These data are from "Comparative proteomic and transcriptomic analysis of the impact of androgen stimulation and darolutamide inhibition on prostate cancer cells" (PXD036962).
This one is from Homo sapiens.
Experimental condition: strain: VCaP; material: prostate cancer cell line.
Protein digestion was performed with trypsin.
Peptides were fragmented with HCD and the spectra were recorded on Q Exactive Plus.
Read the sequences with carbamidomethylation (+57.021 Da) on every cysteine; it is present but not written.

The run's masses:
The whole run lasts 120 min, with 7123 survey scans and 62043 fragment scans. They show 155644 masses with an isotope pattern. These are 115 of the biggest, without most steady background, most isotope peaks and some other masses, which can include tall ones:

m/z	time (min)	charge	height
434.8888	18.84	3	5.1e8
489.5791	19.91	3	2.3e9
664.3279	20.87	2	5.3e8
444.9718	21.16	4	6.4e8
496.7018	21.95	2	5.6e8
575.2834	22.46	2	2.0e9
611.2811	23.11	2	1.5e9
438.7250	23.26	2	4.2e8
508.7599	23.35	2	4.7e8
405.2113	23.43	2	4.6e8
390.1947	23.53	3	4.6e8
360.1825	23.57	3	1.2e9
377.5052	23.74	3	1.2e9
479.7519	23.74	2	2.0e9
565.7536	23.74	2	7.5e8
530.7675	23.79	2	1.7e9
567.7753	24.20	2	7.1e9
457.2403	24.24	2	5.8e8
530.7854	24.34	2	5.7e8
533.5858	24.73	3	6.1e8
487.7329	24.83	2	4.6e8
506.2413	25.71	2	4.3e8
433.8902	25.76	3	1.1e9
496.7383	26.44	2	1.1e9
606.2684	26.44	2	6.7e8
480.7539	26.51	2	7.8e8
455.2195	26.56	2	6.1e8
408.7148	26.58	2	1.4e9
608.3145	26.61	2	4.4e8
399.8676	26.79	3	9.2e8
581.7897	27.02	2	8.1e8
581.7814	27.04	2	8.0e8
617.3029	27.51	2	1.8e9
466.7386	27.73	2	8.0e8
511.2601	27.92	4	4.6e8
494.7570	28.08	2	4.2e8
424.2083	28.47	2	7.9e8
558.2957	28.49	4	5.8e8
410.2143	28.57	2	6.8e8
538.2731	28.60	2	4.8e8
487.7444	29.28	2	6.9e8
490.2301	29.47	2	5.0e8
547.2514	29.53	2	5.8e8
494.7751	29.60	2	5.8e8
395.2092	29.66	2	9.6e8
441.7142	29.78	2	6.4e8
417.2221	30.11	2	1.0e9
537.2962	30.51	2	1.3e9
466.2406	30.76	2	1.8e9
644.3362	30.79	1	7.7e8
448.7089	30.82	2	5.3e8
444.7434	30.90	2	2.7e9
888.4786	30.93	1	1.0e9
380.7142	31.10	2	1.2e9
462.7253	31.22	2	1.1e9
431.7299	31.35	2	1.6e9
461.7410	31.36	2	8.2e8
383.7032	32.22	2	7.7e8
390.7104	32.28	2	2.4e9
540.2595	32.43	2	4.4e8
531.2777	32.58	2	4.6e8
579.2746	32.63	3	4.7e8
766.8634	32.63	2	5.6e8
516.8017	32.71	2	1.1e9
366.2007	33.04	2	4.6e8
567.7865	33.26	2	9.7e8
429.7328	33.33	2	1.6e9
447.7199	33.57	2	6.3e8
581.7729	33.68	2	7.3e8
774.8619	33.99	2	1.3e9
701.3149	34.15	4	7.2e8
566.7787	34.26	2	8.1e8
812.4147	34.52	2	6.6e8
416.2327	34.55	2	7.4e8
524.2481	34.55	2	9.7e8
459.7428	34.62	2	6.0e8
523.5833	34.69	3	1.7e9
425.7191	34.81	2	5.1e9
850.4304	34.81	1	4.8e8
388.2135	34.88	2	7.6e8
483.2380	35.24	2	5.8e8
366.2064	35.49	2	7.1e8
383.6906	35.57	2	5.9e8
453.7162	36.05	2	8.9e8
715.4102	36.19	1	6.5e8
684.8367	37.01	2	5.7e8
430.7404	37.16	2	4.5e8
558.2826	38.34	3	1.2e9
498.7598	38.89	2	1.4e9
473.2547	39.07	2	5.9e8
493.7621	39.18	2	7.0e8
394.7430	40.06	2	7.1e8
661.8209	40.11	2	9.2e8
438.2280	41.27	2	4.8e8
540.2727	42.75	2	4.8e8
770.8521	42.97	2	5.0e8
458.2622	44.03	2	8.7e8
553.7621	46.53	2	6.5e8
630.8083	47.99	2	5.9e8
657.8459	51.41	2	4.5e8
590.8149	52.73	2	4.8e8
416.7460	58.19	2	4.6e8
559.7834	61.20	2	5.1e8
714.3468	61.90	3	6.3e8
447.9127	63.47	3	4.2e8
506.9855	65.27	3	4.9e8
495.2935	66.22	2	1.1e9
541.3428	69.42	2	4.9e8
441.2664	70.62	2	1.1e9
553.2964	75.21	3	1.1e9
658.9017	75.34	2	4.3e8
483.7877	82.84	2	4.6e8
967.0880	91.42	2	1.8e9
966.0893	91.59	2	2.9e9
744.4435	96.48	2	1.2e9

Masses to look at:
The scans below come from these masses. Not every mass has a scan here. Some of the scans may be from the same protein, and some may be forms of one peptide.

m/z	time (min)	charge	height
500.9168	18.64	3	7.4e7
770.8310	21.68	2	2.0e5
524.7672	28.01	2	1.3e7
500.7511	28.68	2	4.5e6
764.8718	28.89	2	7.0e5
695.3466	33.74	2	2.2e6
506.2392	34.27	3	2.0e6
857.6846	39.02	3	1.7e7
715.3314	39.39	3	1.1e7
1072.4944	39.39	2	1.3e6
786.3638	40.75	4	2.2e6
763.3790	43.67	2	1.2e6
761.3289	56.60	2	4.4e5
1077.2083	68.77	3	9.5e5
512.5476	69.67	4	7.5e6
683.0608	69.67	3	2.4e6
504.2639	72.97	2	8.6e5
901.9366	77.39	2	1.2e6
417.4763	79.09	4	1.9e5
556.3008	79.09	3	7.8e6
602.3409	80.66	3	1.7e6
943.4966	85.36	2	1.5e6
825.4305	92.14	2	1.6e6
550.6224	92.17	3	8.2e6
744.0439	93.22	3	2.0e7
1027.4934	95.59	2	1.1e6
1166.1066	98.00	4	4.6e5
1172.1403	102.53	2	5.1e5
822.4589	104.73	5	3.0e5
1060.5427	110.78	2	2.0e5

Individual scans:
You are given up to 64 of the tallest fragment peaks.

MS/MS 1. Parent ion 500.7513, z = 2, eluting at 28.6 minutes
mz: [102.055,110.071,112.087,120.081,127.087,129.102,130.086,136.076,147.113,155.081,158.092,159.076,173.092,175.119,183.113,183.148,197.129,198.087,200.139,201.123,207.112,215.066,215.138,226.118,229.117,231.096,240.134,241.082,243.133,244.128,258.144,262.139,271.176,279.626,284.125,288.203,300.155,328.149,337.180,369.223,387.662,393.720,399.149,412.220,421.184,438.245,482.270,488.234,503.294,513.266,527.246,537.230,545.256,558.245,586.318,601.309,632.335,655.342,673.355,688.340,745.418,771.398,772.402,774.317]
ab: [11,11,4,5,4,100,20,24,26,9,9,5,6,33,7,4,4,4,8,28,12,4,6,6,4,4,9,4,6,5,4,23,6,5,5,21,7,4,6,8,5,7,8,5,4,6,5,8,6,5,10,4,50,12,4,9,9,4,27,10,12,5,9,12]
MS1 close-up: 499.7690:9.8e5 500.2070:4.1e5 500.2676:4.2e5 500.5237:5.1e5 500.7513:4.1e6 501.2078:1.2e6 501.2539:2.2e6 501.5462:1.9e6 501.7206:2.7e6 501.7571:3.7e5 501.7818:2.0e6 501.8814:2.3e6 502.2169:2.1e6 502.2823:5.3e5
Peak identities: 102.055 = immonium E | 129.102 = y(1)-H2O | 130.086 = y(1)-NH3 | 147.113 = y(1) | 215.066 = b(2) | 244.128 = y(2)-H2O | 262.139 = y(2) | 284.125 = int GPE | 300.155 = a(3) | 328.149 = b(3) | 337.180 = y(6)^2 | 393.720 = y(7)^2 | 399.149 = int GPED | 412.220 = int KGPE | 488.234 = y(4) | 513.266 = b(5) | 527.246 = y(5)-H2O | 545.256 = y(5) | 655.342 = y(6)-H2O | 673.355 = y(6)
Call: [+27.9949]-ADIKGPEDK
Estimated probability: 90%

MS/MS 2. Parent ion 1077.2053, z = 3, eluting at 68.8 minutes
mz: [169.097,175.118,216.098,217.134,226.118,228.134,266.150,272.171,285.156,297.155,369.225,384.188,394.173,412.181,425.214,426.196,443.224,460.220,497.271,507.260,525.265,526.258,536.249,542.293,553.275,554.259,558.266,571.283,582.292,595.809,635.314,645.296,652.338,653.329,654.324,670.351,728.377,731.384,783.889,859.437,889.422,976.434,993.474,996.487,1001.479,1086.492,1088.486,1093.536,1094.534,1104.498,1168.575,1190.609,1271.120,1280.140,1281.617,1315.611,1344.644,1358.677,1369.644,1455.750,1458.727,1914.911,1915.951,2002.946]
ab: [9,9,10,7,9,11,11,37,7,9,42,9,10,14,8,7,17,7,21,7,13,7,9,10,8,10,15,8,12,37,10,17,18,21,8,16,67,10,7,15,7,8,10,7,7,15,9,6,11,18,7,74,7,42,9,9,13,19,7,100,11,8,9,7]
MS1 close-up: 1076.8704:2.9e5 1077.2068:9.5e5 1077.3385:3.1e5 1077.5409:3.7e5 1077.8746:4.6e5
Peak identities: 169.097 = int AP | 175.118 = y(1) | 216.098 = int TN | 226.118 = int QP | 228.134 = int NL | 266.150 = int PPA | 272.171 = y(2) | 285.156 = int NLG | 297.155 = b(4)-H2O | 369.225 = y(3) | 412.181 = b(5)-NH3 | 460.220 = int QSPF | 525.265 = b(6)-NH3 | 542.293 = b(6) | 558.266 = int PGAFGQ | 582.292 = b(7)-NH3 | 595.809 = y(10)^2 | 652.338 = b(8)-H2O | 653.329 = b(8)-NH3 | 654.324 = int PFSQPP | 670.351 = b(8) | 728.377 = y(13)^2 | 731.384 = y(6) | 783.889 = y(14)-NH3^2 | 859.437 = y(7) | 996.487 = y(8) | 1093.536 = y(9) | 1094.534 = y(9) iso1 | 1190.609 = y(10) | 1271.120 = y(24)-H2O^2 | 1280.140 = y(24)^2 | 1358.677 = y(12) | 1455.750 = y(13)
Call: VGGTNLGAPGAFGQSPFSQPPAPPHQNTFPPR at M+1
Estimated probability: 40%
Lower-ranked matches: VGGTNLGAPGAFGQSPFSQ[+0.9840]PPAPPHQNTFPPR - 40%; VGGTNLGAPGAFGQ[+0.9840]SPFSQPPAPPHQNTFPPR - 10%

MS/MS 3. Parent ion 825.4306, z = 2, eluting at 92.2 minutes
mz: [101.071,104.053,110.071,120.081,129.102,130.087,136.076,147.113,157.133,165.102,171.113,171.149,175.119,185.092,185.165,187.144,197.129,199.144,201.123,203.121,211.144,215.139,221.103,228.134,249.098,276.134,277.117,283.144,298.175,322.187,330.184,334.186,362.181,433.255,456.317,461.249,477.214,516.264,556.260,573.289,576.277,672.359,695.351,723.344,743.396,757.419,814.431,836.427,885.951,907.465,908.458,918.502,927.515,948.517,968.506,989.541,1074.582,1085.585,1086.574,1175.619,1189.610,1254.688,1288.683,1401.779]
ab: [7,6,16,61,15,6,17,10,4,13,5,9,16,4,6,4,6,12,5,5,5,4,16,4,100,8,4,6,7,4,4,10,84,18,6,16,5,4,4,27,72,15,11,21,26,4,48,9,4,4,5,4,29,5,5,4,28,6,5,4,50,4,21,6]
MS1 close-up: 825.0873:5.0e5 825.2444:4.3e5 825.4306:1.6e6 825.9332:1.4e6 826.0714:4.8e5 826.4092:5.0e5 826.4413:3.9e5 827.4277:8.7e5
Peak identities: 101.071 = immonium Q | 110.071 = immonium H | 120.081 = immonium F | 171.113 = int AV | 175.119 = y(1) | 221.103 = a(2) | 228.134 = int AVG | 249.098 = b(2) | 322.187 = y(2) | 334.186 = a(3) | 362.181 = b(3) | 433.255 = a(4) | 461.249 = b(4) | 516.264 = y(4) | 556.260 = y(5)-NH3 | 573.289 = y(5) | 576.277 = b(5) | 672.359 = y(6) | 695.351 = a(6) | 723.344 = b(6) | 743.396 = y(7) | 814.431 = y(8) | 836.427 = b(7) | 907.465 = b(8) | 927.515 = y(9) | 1074.582 = y(10) | 1189.610 = y(11) | 1288.683 = y(12)
Call: [-17.0265]-QHLVDFLAAVGGHFR
Estimated probability: 99%

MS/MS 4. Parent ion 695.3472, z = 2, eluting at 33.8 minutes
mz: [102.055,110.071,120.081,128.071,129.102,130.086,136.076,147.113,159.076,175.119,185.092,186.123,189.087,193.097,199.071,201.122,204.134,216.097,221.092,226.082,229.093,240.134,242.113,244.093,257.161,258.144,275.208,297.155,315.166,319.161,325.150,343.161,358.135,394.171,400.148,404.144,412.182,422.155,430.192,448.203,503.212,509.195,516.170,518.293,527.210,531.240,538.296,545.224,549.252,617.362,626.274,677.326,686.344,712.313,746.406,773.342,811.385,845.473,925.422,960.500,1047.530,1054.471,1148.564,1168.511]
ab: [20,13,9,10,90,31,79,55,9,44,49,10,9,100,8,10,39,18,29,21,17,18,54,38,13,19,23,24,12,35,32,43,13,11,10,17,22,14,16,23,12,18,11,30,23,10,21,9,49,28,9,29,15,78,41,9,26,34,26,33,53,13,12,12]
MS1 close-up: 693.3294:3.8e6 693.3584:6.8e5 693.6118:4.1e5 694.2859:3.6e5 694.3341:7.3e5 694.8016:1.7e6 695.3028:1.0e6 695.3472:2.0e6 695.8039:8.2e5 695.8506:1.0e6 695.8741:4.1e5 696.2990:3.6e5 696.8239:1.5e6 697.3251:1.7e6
Peak identities: 102.055 = immonium E | 128.071 = b(1) | 129.102 = y(1)-H2O | 130.086 = y(1)-NH3 | 147.113 = y(1) | 185.092 = b(2) | 216.097 = int GGT | 242.113 = b(3) | 275.208 = y(2) | 315.166 = a(4) | 325.150 = b(4)-H2O | 343.161 = b(4) | 412.182 = b(5)-H2O | 430.192 = b(5) | 518.293 = y(4) | 527.210 = b(6)-H2O | 545.224 = b(6) | 617.362 = y(5) | 626.274 = b(7)-H2O | 686.344 = precursor-H2O^2 | 746.406 = y(6) | 845.473 = y(7) | 960.500 = y(8) | 1047.530 = y(9)
Call: [+27.9949]-VGGTSDVEVNEKK
Estimated probability: 90%

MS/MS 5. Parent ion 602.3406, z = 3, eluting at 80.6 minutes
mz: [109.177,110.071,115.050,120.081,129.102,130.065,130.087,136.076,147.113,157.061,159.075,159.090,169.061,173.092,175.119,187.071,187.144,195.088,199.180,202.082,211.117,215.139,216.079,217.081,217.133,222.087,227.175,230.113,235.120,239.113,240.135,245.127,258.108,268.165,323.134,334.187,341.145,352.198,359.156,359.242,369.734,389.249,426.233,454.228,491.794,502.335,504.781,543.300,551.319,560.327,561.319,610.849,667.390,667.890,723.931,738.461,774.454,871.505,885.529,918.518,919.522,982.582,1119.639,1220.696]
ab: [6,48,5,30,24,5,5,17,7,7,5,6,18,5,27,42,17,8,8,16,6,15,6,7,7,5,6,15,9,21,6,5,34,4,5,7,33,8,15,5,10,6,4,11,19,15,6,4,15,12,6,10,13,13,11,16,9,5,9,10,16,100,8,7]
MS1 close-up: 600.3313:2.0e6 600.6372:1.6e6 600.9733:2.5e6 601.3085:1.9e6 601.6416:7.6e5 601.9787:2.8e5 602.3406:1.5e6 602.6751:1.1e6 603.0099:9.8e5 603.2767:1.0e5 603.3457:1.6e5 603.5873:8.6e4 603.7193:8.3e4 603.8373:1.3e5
Peak identities: 110.071 = immonium H | 120.081 = immonium F | 159.075 = a(2) | 169.061 = b(2)-H2O | 173.092 = int AT | 175.119 = y(1) | 187.071 = b(2) | 187.144 = int TL-CO | 199.180 = int LI-CO | 211.117 = int TH-CO | 215.139 = int TL | 217.133 = int PF-CO | 227.175 = int LI | 230.113 = a(3) | 235.120 = int HP | 239.113 = int TH | 245.127 = int PF | 258.108 = b(3) | 334.187 = int ITH-H2O | 341.145 = b(4)-H2O | 352.198 = int ITH | 359.156 = b(4) | 369.734 = y(6)^2 | 389.249 = y(3) | 454.228 = b(5)-H2O | 491.794 = y(8)^2 | 502.335 = y(4) | 551.319 = y(9)-H2O^2 | 560.327 = y(9)^2 | 610.849 = y(10)^2 | 667.390 = y(11)^2 | 667.890 = y(11)^2 iso1 | 723.931 = y(12)^2 | 738.461 = y(6) | 774.454 = y(13)^2 | 885.529 = y(7) | 982.582 = y(8) | 1119.639 = y(9) | 1220.696 = y(10)
Call: [+27.9949]-SAATLITHPFHVITLR
Estimated probability: 85%

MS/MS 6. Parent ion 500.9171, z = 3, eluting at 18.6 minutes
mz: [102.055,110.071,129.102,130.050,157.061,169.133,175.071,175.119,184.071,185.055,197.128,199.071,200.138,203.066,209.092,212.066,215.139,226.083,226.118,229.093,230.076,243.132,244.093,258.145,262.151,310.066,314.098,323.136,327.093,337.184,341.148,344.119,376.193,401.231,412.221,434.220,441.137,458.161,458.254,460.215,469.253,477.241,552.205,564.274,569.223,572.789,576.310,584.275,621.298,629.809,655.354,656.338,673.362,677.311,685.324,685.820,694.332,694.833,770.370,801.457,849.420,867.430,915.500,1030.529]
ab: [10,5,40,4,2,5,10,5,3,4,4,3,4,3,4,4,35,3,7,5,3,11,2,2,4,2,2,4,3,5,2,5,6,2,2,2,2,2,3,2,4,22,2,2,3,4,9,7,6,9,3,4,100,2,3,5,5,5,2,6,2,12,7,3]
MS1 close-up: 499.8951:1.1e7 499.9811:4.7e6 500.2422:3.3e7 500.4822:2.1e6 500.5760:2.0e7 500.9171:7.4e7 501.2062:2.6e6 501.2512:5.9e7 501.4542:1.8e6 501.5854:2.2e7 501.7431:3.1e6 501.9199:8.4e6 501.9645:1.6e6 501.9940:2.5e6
Peak identities: 102.055 = immonium E | 169.133 = int PV-CO | 175.119 = y(1) | 197.128 = int PV | 215.139 = a(2) | 226.083 = int EN-H2O | 229.093 = int NN | 230.076 = int ND | 243.132 = b(2) | 244.093 = int EN | 262.151 = y(2) | 337.184 = y(6)^2 | 344.119 = int NND | 376.193 = y(3) | 401.231 = y(7)^2 | 412.221 = int PVTN | 458.161 = int NNDN | 458.254 = y(8)^2 | 460.215 = y(4)-NH3 | 477.241 = y(4) | 564.274 = y(10)-NH3^2 | 569.223 = b(5)-NH3 | 572.789 = y(10)^2 | 576.310 = y(5) | 621.298 = y(11)-NH3^2 | 629.809 = y(11)^2 | 655.354 = y(6)-H2O | 656.338 = y(6)-NH3 | 673.362 = y(6) | 685.324 = y(12)-H2O^2 | 685.820 = y(12)-NH3^2 | 694.332 = y(12)^2 | 694.833 = y(12)^2 iso1 | 801.457 = y(7) | 915.500 = y(8) | 1030.529 = y(9)
Call: LENNDNKPVTNSR
Estimated probability: 99%

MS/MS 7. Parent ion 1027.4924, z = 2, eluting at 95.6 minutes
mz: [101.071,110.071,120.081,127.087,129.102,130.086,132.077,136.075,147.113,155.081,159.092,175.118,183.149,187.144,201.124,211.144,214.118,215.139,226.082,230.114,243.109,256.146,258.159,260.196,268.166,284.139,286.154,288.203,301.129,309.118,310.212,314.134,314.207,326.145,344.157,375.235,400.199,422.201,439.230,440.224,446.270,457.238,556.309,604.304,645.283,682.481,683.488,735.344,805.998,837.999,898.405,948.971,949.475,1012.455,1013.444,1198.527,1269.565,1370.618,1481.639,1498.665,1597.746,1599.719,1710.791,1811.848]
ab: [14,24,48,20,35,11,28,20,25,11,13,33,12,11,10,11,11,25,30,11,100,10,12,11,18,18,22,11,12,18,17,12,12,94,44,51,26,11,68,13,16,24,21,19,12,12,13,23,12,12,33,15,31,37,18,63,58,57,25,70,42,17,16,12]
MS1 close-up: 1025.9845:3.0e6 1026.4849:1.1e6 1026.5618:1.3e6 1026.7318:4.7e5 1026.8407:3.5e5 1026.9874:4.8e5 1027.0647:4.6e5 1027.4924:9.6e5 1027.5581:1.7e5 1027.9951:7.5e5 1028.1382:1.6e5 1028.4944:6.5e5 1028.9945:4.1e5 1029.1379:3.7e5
Peak identities: 101.071 = immonium Q | 136.075 = immonium Y | 159.092 = immonium W | 175.118 = y(1) | 187.144 = int TL-CO | 201.124 = int SL | 215.139 = int TL | 226.082 = b(2)-NH3 | 230.114 = int QT | 243.109 = b(2) | 288.203 = y(2) | 301.129 = int WN | 314.207 = int TLV | 326.145 = b(3)-H2O | 344.157 = b(3) | 375.235 = y(3) | 439.230 = b(4)-H2O | 457.238 = b(4) | 556.309 = b(5) | 604.304 = y(5) | 735.344 = y(6) | 898.405 = y(7) | 1012.455 = y(8) | 1198.527 = y(9) | 1269.565 = y(10) | 1370.618 = y(11) | 1481.639 = y(12)-NH3 | 1498.665 = y(12) | 1597.746 = y(13) | 1811.848 = y(15)
Call: NQTLVQTAWNYMNDSLR
Estimated probability: 99%

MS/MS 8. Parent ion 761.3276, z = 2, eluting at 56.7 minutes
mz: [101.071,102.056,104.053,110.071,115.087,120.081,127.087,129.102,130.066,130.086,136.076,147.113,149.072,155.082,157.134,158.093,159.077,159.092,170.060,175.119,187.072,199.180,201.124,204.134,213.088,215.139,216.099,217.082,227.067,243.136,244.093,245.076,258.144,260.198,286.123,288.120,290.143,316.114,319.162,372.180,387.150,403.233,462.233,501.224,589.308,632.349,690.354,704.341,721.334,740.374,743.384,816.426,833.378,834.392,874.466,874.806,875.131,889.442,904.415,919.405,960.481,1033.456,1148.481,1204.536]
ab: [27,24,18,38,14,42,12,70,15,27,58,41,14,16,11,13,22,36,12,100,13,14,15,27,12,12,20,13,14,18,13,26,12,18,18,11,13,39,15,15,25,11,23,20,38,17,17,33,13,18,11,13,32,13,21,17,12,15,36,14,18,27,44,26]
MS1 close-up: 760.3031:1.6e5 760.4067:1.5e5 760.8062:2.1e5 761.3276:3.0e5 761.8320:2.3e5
Peak identities: 101.071 = immonium Q | 102.056 = immonium E | 158.093 = y(1)-NH3 | 159.077 = b(2) | 159.092 = immonium W | 175.119 = y(1) | 290.143 = y(2) | 316.114 = int DEA | 403.233 = y(3) | 589.308 = y(4) | 704.341 = y(5) | 833.378 = y(6) | 904.415 = y(7) | 1033.456 = y(8) | 1148.481 = y(9)
Call: ASSQDEAEDWLDR
Estimated probability: 99%

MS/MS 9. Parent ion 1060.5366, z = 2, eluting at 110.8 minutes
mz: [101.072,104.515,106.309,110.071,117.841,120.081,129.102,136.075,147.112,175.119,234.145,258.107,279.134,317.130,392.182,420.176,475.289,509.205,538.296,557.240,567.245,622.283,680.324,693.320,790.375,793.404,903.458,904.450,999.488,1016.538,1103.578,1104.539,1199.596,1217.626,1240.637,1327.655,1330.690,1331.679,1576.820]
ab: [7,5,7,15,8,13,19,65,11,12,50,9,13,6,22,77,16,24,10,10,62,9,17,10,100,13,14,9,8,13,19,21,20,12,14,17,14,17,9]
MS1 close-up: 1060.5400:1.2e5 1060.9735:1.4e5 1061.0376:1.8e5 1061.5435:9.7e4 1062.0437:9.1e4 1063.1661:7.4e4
Peak identities: 110.071 = immonium H | 120.081 = immonium F | 129.102 = y(1)-H2O | 136.075 = immonium Y | 147.112 = y(1) | 234.145 = y(2) | 392.182 = a(3) | 420.176 = b(3) | 509.205 = y(4) | 557.240 = int PALCD | 567.245 = b(4) | 622.283 = y(5) | 680.324 = b(5) | 693.320 = y(6) | 790.375 = y(7) | 793.404 = b(6) | 903.458 = y(8) | 999.488 = b(8)-H2O | 1016.538 = y(9) | 1103.578 = y(10) | 1104.539 = b(9) | 1199.596 = b(10)-H2O | 1217.626 = b(10) | 1240.637 = y(11) | 1327.655 = y(12) | 1330.690 = b(11)
Call: [+27.9949]-LDYFLLSHSLLPALCDSK
Estimated probability: 90%

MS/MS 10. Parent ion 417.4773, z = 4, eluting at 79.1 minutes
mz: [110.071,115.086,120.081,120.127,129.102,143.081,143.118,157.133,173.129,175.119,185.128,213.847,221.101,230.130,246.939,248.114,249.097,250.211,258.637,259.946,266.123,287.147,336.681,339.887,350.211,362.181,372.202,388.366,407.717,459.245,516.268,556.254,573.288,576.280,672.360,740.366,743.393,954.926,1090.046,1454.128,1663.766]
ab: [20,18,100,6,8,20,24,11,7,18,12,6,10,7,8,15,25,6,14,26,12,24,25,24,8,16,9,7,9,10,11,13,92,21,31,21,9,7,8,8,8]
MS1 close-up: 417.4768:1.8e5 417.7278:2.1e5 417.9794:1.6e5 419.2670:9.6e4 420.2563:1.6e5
Relative to scan 3, this peptide measures about 17.03 Da heavier. Recurring here: that scan's y(1), y(4), y(5), y(6) and y(7). Moved by the same mass: scan 3's b(2) to 266.123, b(6) to 740.366.
Peak identities: 110.071 = immonium H | 115.086 = int AA-CO | 120.081 = immonium F | 143.081 = int AA | 157.133 = int LA-CO | 175.119 = y(1) | 185.128 = int LA | 230.130 = y(3)^2 | 248.114 = b(2)-H2O | 249.097 = b(2)-NH3 | 258.637 = y(4)^2 | 266.123 = b(2) | 287.147 = y(5)^2 | 336.681 = y(6)^2 | 362.181 = b(3)-NH3 | 372.202 = y(7)^2 | 407.717 = y(8)^2 | 459.245 = y(3) | 516.268 = y(4) | 556.254 = y(5)-NH3 | 573.288 = y(5) | 576.280 = b(5)-NH3 | 672.360 = y(6) | 740.366 = b(6) | 743.393 = y(7)
Call: QHLVDFLAAVGGHFR
Estimated probability: 99%

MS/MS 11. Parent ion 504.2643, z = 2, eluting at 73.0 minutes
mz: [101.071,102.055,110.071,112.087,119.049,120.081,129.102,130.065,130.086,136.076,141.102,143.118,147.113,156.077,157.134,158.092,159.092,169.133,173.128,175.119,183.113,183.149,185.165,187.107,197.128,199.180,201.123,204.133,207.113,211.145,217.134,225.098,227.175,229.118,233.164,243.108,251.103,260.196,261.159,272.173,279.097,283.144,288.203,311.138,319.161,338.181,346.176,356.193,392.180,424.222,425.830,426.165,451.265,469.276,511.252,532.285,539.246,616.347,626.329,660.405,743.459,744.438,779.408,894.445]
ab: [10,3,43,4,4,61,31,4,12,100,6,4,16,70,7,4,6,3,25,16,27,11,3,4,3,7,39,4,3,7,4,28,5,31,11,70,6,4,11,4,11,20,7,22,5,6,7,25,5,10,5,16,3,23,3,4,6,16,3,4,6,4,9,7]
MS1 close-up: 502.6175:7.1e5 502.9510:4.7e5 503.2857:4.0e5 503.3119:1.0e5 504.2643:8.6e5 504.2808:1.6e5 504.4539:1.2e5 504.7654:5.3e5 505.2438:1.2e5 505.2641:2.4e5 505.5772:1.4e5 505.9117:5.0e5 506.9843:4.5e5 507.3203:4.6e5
Peak identities: 110.071 = immonium H | 120.081 = immonium F | 136.076 = immonium Y | 156.077 = y(1) | 199.180 = int LL-CO | 201.123 = a(2) | 225.098 = y(2)-H2O | 227.175 = int LL | 229.118 = b(2) | 233.164 = int FL-CO | 243.108 = y(2) | 251.103 = int DY-CO | 261.159 = int FL | 279.097 = int DY | 283.144 = int YF-CO | 311.138 = int YF | 338.181 = y(3)-H2O | 356.193 = y(3) | 392.180 = b(3) | 424.222 = int YFL | 426.165 = int DYF | 451.265 = y(4)-H2O | 469.276 = y(4) | 511.252 = a(4) | 539.246 = b(4) | 616.347 = y(5) | 779.408 = y(6)
Call: LDYFLLSH
Estimated probability: 99%

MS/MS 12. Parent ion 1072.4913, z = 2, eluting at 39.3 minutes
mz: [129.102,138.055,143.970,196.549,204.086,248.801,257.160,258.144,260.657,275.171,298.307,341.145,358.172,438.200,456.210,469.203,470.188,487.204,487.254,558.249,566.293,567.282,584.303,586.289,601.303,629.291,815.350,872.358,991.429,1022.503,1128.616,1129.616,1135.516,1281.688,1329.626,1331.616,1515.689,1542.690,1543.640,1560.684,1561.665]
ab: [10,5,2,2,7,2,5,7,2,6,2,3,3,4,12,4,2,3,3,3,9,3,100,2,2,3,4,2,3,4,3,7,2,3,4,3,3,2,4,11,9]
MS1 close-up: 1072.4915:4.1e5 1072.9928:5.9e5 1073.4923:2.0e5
Peak identities: 129.102 = y(1)-H2O | 257.160 = y(2)-H2O | 258.144 = y(2)-NH3 | 275.171 = y(2) | 341.145 = b(3)-NH3 | 358.172 = b(3) | 438.200 = int PPDQ | 469.203 = b(4)-H2O | 470.188 = b(4)-NH3 | 487.254 = y(4) | 558.249 = b(5) | 566.293 = y(5)-H2O | 567.282 = y(5)-NH3 | 584.303 = y(5) | 629.291 = b(6) | 815.350 = b(8) | 991.429 = y(8) | 1329.626 = y(12) | 1515.689 = y(14) | 1543.640 = b(15)-NH3 | 1560.684 = b(15)
Call: NDKEAAGEGPALYEDPPDQK
Estimated probability: 90%

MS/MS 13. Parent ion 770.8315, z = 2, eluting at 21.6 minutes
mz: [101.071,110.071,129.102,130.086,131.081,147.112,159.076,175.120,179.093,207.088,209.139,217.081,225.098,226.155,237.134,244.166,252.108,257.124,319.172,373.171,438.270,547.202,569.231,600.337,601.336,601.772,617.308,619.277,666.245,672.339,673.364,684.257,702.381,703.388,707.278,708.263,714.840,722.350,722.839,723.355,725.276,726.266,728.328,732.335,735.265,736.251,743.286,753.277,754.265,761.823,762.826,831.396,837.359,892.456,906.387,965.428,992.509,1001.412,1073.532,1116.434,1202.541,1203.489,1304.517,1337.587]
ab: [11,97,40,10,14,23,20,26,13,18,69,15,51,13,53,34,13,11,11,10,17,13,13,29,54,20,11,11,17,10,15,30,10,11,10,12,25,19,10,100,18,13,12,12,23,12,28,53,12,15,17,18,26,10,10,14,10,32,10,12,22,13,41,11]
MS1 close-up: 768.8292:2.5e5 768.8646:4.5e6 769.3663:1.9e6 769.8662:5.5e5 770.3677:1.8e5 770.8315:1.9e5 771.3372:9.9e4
Peak identities: 110.071 = immonium H | 175.120 = y(1) | 209.139 = a(2) | 237.134 = b(2) | 728.328 = y(6) | 761.823 = precursor-H2O^2 | 1001.412 = y(9) | 1116.434 = b(11) | 1203.489 = b(12) | 1304.517 = y(12)
Call: HVTSN[+0.9840]ASDSESSYR
Estimated probability: 70%

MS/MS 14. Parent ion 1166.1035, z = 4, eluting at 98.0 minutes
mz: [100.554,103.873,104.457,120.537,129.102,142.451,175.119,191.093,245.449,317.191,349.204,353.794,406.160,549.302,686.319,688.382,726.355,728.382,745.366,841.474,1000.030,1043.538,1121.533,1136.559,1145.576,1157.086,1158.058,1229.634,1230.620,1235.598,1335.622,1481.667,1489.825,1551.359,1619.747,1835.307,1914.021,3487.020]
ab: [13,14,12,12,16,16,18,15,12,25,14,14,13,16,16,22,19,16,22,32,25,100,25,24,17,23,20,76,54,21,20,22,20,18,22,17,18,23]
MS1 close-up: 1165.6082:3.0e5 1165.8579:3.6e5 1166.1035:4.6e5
Peak identities: no assignments
Call: unknown

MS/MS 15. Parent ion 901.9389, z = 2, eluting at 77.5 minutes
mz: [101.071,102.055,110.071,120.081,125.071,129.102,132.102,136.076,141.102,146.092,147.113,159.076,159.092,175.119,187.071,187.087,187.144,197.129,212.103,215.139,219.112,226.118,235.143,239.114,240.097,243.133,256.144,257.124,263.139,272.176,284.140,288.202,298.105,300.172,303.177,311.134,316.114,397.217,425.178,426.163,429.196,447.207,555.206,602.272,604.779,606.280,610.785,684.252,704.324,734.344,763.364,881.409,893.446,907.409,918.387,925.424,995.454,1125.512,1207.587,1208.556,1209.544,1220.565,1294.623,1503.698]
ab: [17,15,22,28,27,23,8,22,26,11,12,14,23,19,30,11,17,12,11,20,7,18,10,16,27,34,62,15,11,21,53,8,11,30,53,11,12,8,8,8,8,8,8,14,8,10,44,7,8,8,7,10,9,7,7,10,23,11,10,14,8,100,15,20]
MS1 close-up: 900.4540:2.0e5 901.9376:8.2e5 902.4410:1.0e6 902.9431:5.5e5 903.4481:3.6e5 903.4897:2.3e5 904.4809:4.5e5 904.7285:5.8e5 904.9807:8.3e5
Peak identities: 101.071 = a(1) | 102.055 = immonium E | 132.102 = y(1) | 239.114 = b(2)-H2O | 240.097 = b(2)-NH3 | 243.133 = y(2)-H2O | 257.124 = b(2) | 298.105 = int ADE-H2O | 300.172 = a(3) | 311.134 = b(3)-NH3 | 316.114 = int ADE | 425.178 = b(4)-H2O | 426.163 = b(4)-NH3 | 429.196 = y(4)-H2O | 447.207 = y(4) | 555.206 = b(5)-NH3 | 684.252 = b(6)-NH3 | 734.344 = b(13)-H2O^2 | 763.364 = b(14)-NH3^2 | 925.424 = b(8)-NH3 | 1125.512 = b(10)-NH3
Call: QQADEEKLAETLEGEL
Estimated probability: 60%

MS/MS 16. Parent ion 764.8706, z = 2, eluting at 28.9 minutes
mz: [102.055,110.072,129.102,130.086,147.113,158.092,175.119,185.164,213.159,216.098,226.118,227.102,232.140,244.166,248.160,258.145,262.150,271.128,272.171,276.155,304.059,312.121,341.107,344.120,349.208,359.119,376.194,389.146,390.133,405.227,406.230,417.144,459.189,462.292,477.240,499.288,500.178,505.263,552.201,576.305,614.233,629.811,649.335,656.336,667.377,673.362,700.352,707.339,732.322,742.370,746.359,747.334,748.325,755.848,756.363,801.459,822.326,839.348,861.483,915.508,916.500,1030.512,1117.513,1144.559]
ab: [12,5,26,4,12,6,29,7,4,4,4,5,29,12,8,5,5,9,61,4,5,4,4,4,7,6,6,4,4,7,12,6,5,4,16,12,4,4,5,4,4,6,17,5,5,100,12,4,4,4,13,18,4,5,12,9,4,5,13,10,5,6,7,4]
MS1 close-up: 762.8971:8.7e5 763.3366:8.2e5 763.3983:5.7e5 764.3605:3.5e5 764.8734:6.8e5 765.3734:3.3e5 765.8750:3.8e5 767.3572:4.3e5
Compared with scan 6, this peptide measures about 28.00 Da heavier. Recurring here: scan 6's y(3), y(4), y(5), y(6), y(7), y(8), y(9) and y(11)^2. Moved by the same mass: scan 6's b(2) to 271.128.
Peak identities: 102.055 = immonium E | 158.092 = y(1)-NH3 | 175.119 = y(1) | 262.150 = y(2) | 271.128 = b(2) | 344.120 = int NND | 376.194 = y(3) | 477.240 = y(4) | 576.305 = y(5) | 614.233 = b(5) | 629.811 = y(11)^2 | 656.336 = y(6)-NH3 | 673.362 = y(6) | 756.363 = precursor-NH3^2 | 801.459 = y(7) | 839.348 = b(7)-NH3 | 915.508 = y(8) | 1030.512 = y(9) | 1144.559 = y(10)
Call: [+27.9949]-LENNDNKPVTNSR
Estimated probability: 90%

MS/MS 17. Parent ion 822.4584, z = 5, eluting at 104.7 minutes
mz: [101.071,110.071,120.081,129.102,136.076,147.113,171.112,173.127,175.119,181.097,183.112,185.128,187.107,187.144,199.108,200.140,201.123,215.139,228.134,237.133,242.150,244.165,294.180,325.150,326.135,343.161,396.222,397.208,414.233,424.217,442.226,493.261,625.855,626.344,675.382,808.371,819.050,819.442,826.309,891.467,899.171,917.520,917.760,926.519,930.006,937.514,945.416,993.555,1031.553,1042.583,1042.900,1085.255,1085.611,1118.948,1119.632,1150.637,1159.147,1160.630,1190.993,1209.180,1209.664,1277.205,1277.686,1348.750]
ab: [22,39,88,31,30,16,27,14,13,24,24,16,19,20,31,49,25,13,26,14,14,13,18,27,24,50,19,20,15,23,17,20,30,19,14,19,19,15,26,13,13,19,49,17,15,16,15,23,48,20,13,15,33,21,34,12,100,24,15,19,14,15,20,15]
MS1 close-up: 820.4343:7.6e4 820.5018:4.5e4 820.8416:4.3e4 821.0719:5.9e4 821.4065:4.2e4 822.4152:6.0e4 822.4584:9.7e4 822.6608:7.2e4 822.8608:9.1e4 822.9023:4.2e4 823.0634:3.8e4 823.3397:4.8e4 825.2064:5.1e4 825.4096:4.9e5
Peak identities: 101.071 = a(1) | 110.071 = immonium H | 120.081 = immonium F | 129.102 = y(1)-H2O | 147.113 = y(1) | 171.112 = int GI | 181.097 = int PT-H2O | 185.128 = int LA | 187.144 = int TL-CO | 199.108 = int PT | 200.140 = a(2) | 215.139 = int TL | 228.134 = b(2) | 237.133 = int HV | 242.150 = int LQ | 325.150 = b(3)-H2O | 326.135 = b(3)-NH3 | 343.161 = b(3) | 414.233 = a(4) | 424.217 = b(4)-H2O | 442.226 = b(4) | 493.261 = y(5) | 808.371 = y(8) | 899.171 = b(26)^3 | 945.416 = y(9) | 993.555 = y(29)^3 | 1042.583 = y(30)^3 | 1085.255 = y(32)^3 | 1118.948 = y(33)^3 | 1150.637 = y(22)-NH3^2 | 1159.147 = y(22)^2 | 1277.205 = y(24)^2
Call: QVDVPTLTGAFGILAAHVPTLQVLRPGLVVVHAEDGTTSK at M+1
Estimated probability: 85%

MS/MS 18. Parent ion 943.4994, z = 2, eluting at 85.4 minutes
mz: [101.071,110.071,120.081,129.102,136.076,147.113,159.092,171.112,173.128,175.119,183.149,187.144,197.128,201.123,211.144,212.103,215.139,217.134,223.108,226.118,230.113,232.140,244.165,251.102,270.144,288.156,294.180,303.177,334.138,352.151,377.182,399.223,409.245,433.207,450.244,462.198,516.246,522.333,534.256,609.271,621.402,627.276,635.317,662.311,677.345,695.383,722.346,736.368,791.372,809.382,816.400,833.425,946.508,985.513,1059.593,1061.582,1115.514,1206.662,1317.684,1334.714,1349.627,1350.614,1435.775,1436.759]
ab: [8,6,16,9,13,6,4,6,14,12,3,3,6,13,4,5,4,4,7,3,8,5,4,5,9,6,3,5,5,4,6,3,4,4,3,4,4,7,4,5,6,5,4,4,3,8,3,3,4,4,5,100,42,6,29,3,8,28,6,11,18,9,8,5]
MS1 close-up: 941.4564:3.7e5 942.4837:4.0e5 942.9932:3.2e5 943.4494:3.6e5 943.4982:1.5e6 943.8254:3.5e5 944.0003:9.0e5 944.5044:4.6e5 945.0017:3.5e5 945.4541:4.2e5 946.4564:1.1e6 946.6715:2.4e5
Peak identities: 101.071 = immonium Q | 120.081 = immonium F | 136.076 = immonium Y | 173.128 = a(2) | 175.119 = y(1) | 183.149 = int LP-CO | 201.123 = b(2) | 211.144 = int LP | 212.103 = int TQ-H2O | 223.108 = int SY-CO | 230.113 = int TQ | 251.102 = int SY | 270.144 = b(3)-H2O | 288.156 = b(3) | 303.177 = y(3) | 334.138 = int SYT-H2O | 352.151 = int SYT | 377.182 = int TQF | 433.207 = b(4)-H2O | 450.244 = y(4) | 534.256 = b(5)-H2O | 635.317 = y(6) | 662.311 = b(6)-H2O | 736.368 = y(7) | 809.382 = b(7)-H2O | 816.400 = y(8)-NH3 | 833.425 = y(8) | 946.508 = y(9) | 1059.593 = y(10) | 1206.662 = y(11) | 1317.684 = y(12)-NH3 | 1334.714 = y(12) | 1435.775 = y(13)
Call: TVSYTQFLLPTNAFGAR
Estimated probability: 99%

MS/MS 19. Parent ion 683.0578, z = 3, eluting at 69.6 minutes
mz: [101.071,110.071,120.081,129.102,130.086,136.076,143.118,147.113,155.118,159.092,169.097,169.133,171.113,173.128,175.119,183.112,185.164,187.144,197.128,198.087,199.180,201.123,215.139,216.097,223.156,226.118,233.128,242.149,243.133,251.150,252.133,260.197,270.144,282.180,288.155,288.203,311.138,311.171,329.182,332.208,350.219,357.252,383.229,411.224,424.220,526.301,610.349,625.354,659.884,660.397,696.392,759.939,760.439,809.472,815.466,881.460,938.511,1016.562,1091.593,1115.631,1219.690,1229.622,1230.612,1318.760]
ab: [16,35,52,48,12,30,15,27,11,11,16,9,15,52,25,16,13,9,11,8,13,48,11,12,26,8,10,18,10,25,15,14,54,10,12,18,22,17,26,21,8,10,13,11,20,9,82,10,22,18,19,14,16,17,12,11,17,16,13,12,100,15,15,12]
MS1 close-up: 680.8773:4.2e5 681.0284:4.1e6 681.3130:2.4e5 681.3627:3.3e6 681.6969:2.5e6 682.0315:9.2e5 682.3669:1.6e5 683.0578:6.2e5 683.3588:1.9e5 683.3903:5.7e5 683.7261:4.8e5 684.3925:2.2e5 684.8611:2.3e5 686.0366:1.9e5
Peak identities: 101.071 = immonium Q | 110.071 = immonium H | 129.102 = y(1)-H2O | 130.086 = y(1)-NH3 | 147.113 = y(1) | 169.097 = int PA | 169.133 = int VP-CO | 173.128 = a(2) | 183.112 = b(2)-H2O | 197.128 = int VP | 198.087 = int QS-H2O | 201.123 = b(2) | 215.139 = int LE-CO | 216.097 = int QS | 242.149 = int IQ | 243.133 = int LE | 270.144 = b(3)-H2O | 282.180 = int PAL | 288.155 = b(3) | 311.171 = int SIQ-H2O | 329.182 = int SIQ | 383.229 = b(4)-H2O | 411.224 = int PALE | 526.301 = y(9)^2 | 610.349 = y(11)^2 | 625.354 = y(5) | 659.884 = y(12)^2 | 696.392 = y(6) | 759.939 = y(14)^2 | 760.439 = y(14)^2 iso1 | 809.472 = y(7) | 938.511 = y(8) | 1219.690 = y(11) | 1318.760 = y(12)
Call: ISSIQSIVPALEIANAHRK
Estimated probability: 99%

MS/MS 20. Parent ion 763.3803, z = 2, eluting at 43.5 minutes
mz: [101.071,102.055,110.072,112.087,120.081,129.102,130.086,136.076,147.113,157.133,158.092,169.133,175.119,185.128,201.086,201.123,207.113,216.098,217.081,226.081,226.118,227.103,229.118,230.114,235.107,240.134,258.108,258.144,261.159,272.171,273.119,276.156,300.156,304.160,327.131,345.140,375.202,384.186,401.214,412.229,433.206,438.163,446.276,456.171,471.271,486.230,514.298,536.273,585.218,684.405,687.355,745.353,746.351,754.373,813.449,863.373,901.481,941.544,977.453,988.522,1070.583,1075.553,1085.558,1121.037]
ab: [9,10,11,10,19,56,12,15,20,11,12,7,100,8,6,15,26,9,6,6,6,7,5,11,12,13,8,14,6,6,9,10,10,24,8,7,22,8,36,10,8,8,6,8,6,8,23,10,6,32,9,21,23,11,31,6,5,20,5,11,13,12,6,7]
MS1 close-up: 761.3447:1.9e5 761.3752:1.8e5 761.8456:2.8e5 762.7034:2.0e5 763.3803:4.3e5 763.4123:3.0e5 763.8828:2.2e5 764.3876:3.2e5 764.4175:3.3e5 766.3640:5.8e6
Peak identities: 101.071 = immonium Q | 102.055 = immonium E | 112.087 = immonium R-NH3 | 158.092 = y(1)-NH3 | 175.119 = y(1) | 300.156 = int EGI | 304.160 = y(2) | 327.131 = int DTQ-H2O | 345.140 = int DTQ | 384.186 = y(3)-NH3 | 401.214 = y(3) | 438.163 = b(4)-H2O | 456.171 = b(4) | 471.271 = y(8)^2 | 514.298 = y(4) | 585.218 = b(5) | 684.405 = y(6) | 754.373 = precursor-H2O^2 | 813.449 = y(7) | 941.544 = y(8) | 1070.583 = y(9)
Call: [-17.0265]-QDTQEKEGILPER
Estimated probability: 99%

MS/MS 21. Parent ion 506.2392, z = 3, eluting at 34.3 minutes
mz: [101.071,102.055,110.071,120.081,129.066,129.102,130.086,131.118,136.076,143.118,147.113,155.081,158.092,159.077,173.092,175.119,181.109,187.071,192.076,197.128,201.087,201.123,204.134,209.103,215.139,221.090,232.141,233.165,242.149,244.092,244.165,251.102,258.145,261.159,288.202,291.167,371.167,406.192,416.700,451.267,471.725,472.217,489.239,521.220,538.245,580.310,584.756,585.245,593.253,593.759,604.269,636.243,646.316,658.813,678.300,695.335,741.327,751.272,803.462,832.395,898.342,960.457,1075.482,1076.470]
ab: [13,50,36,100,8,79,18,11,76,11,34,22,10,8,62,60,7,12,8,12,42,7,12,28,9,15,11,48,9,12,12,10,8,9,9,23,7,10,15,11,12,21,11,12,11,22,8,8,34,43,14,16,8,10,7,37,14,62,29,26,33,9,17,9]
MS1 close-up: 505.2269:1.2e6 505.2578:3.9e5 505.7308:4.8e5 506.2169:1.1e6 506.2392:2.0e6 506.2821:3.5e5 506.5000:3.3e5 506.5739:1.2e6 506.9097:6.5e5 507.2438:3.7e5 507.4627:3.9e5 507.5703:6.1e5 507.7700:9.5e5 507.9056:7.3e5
Peak identities: 101.071 = immonium Q | 102.055 = immonium E | 110.071 = immonium H | 136.076 = immonium Y | 158.092 = y(1)-NH3 | 173.092 = a(2) | 175.119 = y(1) | 201.087 = b(2) | 288.202 = y(2) | 416.700 = y(6)^2 | 451.267 = y(3) | 471.725 = y(7)-H2O^2 | 472.217 = y(7)-NH3^2 | 538.245 = y(8)^2 | 580.310 = y(4) | 593.759 = y(9)-NH3^2 | 658.813 = y(10)^2 | 695.335 = y(5) | 832.395 = y(6) | 960.457 = y(7) | 1075.482 = y(8)
Call: AEIQDQHDEYIR
Estimated probability: 99%

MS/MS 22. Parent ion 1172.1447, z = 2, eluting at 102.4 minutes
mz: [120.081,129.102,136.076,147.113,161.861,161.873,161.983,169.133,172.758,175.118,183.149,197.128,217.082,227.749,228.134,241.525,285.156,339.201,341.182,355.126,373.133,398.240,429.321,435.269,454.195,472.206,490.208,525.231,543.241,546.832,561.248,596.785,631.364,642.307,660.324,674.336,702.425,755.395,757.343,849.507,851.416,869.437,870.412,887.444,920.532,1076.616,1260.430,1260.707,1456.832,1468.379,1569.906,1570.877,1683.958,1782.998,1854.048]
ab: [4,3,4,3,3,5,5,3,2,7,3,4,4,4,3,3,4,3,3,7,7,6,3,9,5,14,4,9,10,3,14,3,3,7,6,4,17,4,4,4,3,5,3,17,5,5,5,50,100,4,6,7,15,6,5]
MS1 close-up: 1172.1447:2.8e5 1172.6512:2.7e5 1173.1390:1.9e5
Peak identities: 120.081 = immonium F | 169.133 = int PV-CO | 175.118 = y(1) | 197.128 = int PV | 217.082 = b(2) | 228.134 = int NL | 285.156 = int AVN | 341.182 = int VPSG | 373.133 = b(4)-H2O | 398.240 = int AVNL | 435.269 = y(3) | 472.206 = b(5)-H2O | 490.208 = b(5) | 543.241 = b(6)-H2O | 561.248 = b(6) | 642.307 = b(7)-H2O | 660.324 = b(7) | 702.425 = y(6) | 757.343 = b(8)-NH3 | 849.507 = y(7) | 869.437 = b(9)-H2O | 870.412 = b(9)-NH3 | 887.444 = b(9) | 920.532 = y(8) | 1076.616 = y(10) | 1260.707 = y(12) | 1456.832 = y(14) | 1569.906 = y(15) | 1683.958 = y(16) | 1782.998 = y(17) | 1854.048 = y(18)
Call: DTSSVAVNLPVPSGVAFPAVFLR
Estimated probability: 99%

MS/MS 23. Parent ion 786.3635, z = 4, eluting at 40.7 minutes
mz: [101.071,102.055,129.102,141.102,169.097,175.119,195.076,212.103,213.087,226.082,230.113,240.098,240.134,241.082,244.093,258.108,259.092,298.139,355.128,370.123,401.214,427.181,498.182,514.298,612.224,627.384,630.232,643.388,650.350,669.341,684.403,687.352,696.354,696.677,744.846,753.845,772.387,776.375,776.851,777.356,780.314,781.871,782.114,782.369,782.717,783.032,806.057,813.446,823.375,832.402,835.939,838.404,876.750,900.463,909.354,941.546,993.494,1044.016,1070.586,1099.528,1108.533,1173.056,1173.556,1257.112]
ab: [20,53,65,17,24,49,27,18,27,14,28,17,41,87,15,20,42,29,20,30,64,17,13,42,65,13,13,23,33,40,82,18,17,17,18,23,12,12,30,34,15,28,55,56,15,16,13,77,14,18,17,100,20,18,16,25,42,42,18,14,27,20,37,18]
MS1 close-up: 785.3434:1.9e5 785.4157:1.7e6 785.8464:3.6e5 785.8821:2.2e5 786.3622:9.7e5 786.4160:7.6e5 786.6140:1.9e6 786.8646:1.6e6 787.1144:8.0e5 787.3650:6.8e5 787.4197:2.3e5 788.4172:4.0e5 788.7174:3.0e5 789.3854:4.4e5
Compared with scan 20, the neutral mass is about 1616.68 Da heavier. Recurring here: that scan's y(1), y(3), y(4), y(6), y(7), y(8) and y(9).
Peak identities: 101.071 = a(1) | 102.055 = immonium E | 141.102 = int PA-CO | 169.097 = int PA | 175.119 = y(1) | 212.103 = int NP | 226.082 = int EN-H2O | 230.113 = a(2) | 240.098 = b(2)-H2O | 241.082 = b(2)-NH3 | 244.093 = int EN | 258.108 = b(2) | 259.092 = int EE | 298.139 = int PAE | 370.123 = b(3)-NH3 | 401.214 = y(3) | 427.181 = int PAEE | 498.182 = b(4)-H2O | 514.298 = y(4) | 612.224 = b(5)-H2O | 627.384 = y(5) | 630.232 = b(5) | 650.350 = y(11)^2 | 684.403 = y(6) | 696.354 = y(18)^3 | 780.314 = b(7)-H2O | 781.871 = precursor-H2O^4 | 782.114 = precursor-NH3^4 | 782.369 = y(20)^3 | 806.057 = y(21)^3 | 813.446 = y(7) | 835.939 = y(14)^2 | 838.404 = y(22)^3 | 900.463 = y(15)^2 | 909.354 = b(8)-H2O | 941.546 = y(8) | 993.494 = y(17)^2 | 1044.016 = y(18)^2 | 1070.586 = y(9) | 1099.528 = y(19)-H2O^2 | 1108.533 = y(19)^2 | 1173.056 = y(20)^2 | 1173.556 = y(20)^2 iso1 | 1257.112 = y(22)^2
Call: QEEENPAEETGEEKQDTQEKEGILPER
Estimated probability: 99%

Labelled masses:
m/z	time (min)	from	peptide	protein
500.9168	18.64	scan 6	LENNDNKPVTNSR	YTHDF3 (or a close relative)
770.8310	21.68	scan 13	HVTSN[+0.9840]ASDSESSYR (uncertain)	DLG1, if the peptide is right
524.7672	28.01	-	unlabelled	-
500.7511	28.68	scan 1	[+27.9949]-ADIKGPEDK	ATP5F1C
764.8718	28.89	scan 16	[+27.9949]-LENNDNKPVTNSR	YTHDF3 (or a close relative)
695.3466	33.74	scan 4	[+27.9949]-VGGTSDVEVNEKK	HSPD1
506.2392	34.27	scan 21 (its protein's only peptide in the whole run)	AEIQDQHDEYIR	KIF3C (rests on one peptide)
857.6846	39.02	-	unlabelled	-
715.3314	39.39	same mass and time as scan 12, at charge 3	NDKEAAGEGPALYEDPPDQK	APEX1
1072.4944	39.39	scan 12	NDKEAAGEGPALYEDPPDQK	APEX1
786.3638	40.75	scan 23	QEEENPAEETGEEKQDTQEKEGILPER	ENSA
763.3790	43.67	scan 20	[-17.0265]-QDTQEKEGILPER	ENSA
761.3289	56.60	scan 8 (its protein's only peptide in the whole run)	ASSQDEAEDWLDR	PLEKHM1 (rests on one peptide)
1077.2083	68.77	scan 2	VGGTNLGAPGAFGQSPFSQPPAPPHQNTFPPR at M+1 (modification uncertain)	FUBP3
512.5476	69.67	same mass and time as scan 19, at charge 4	ISSIQSIVPALEIANAHRK	HSPD1
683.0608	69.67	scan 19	ISSIQSIVPALEIANAHRK	HSPD1
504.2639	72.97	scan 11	LDYFLLSH	APEX1
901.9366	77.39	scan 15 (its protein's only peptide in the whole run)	QQADEEKLAETLEGEL (uncertain)	CACFD1, if the peptide is right (rests on one peptide)
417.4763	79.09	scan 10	QHLVDFLAAVGGHFR	YARS2
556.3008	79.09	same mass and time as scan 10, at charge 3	QHLVDFLAAVGGHFR	YARS2
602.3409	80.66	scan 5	[+27.9949]-SAATLITHPFHVITLR	MTCH2
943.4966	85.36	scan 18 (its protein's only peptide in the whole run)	TVSYTQFLLPTNAFGAR	CABLES1 (rests on one peptide)
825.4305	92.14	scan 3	[-17.0265]-QHLVDFLAAVGGHFR	YARS2
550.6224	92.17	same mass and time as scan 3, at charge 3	[-17.0265]-QHLVDFLAAVGGHFR	YARS2
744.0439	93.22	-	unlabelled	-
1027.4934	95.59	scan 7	NQTLVQTAWNYMNDSLR	CCNL1
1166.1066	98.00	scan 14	unlabelled	-
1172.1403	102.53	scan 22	DTSSVAVNLPVPSGVAFPAVFLR	RPAP1
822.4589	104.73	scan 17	QVDVPTLTGAFGILAAHVPTLQVLRPGLVVVHAEDGTTSK at M+1	ATP5F1D
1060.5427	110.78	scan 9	[+27.9949]-LDYFLLSHSLLPALCDSK	APEX1

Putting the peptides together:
- Scans 4 and 19: 2 peptides of 60 kDa heat shock protein, mitochondrial (HSPD1, P10809). These scans cover residues 251-269 and 406-418 of its 573 residues.
- Scans 9, 11 and 12: 3 peptides of DNA repair nuclease/redox regulator APEX1 (APEX1, P27695). These scans cover residues 33-52 and 282-299 of its 318 residues.
- Scans 20 and 23: 2 peptides of Alpha-endosulfine (ENSA, O43768). These scans cover residues 5-31 of its 121 residues.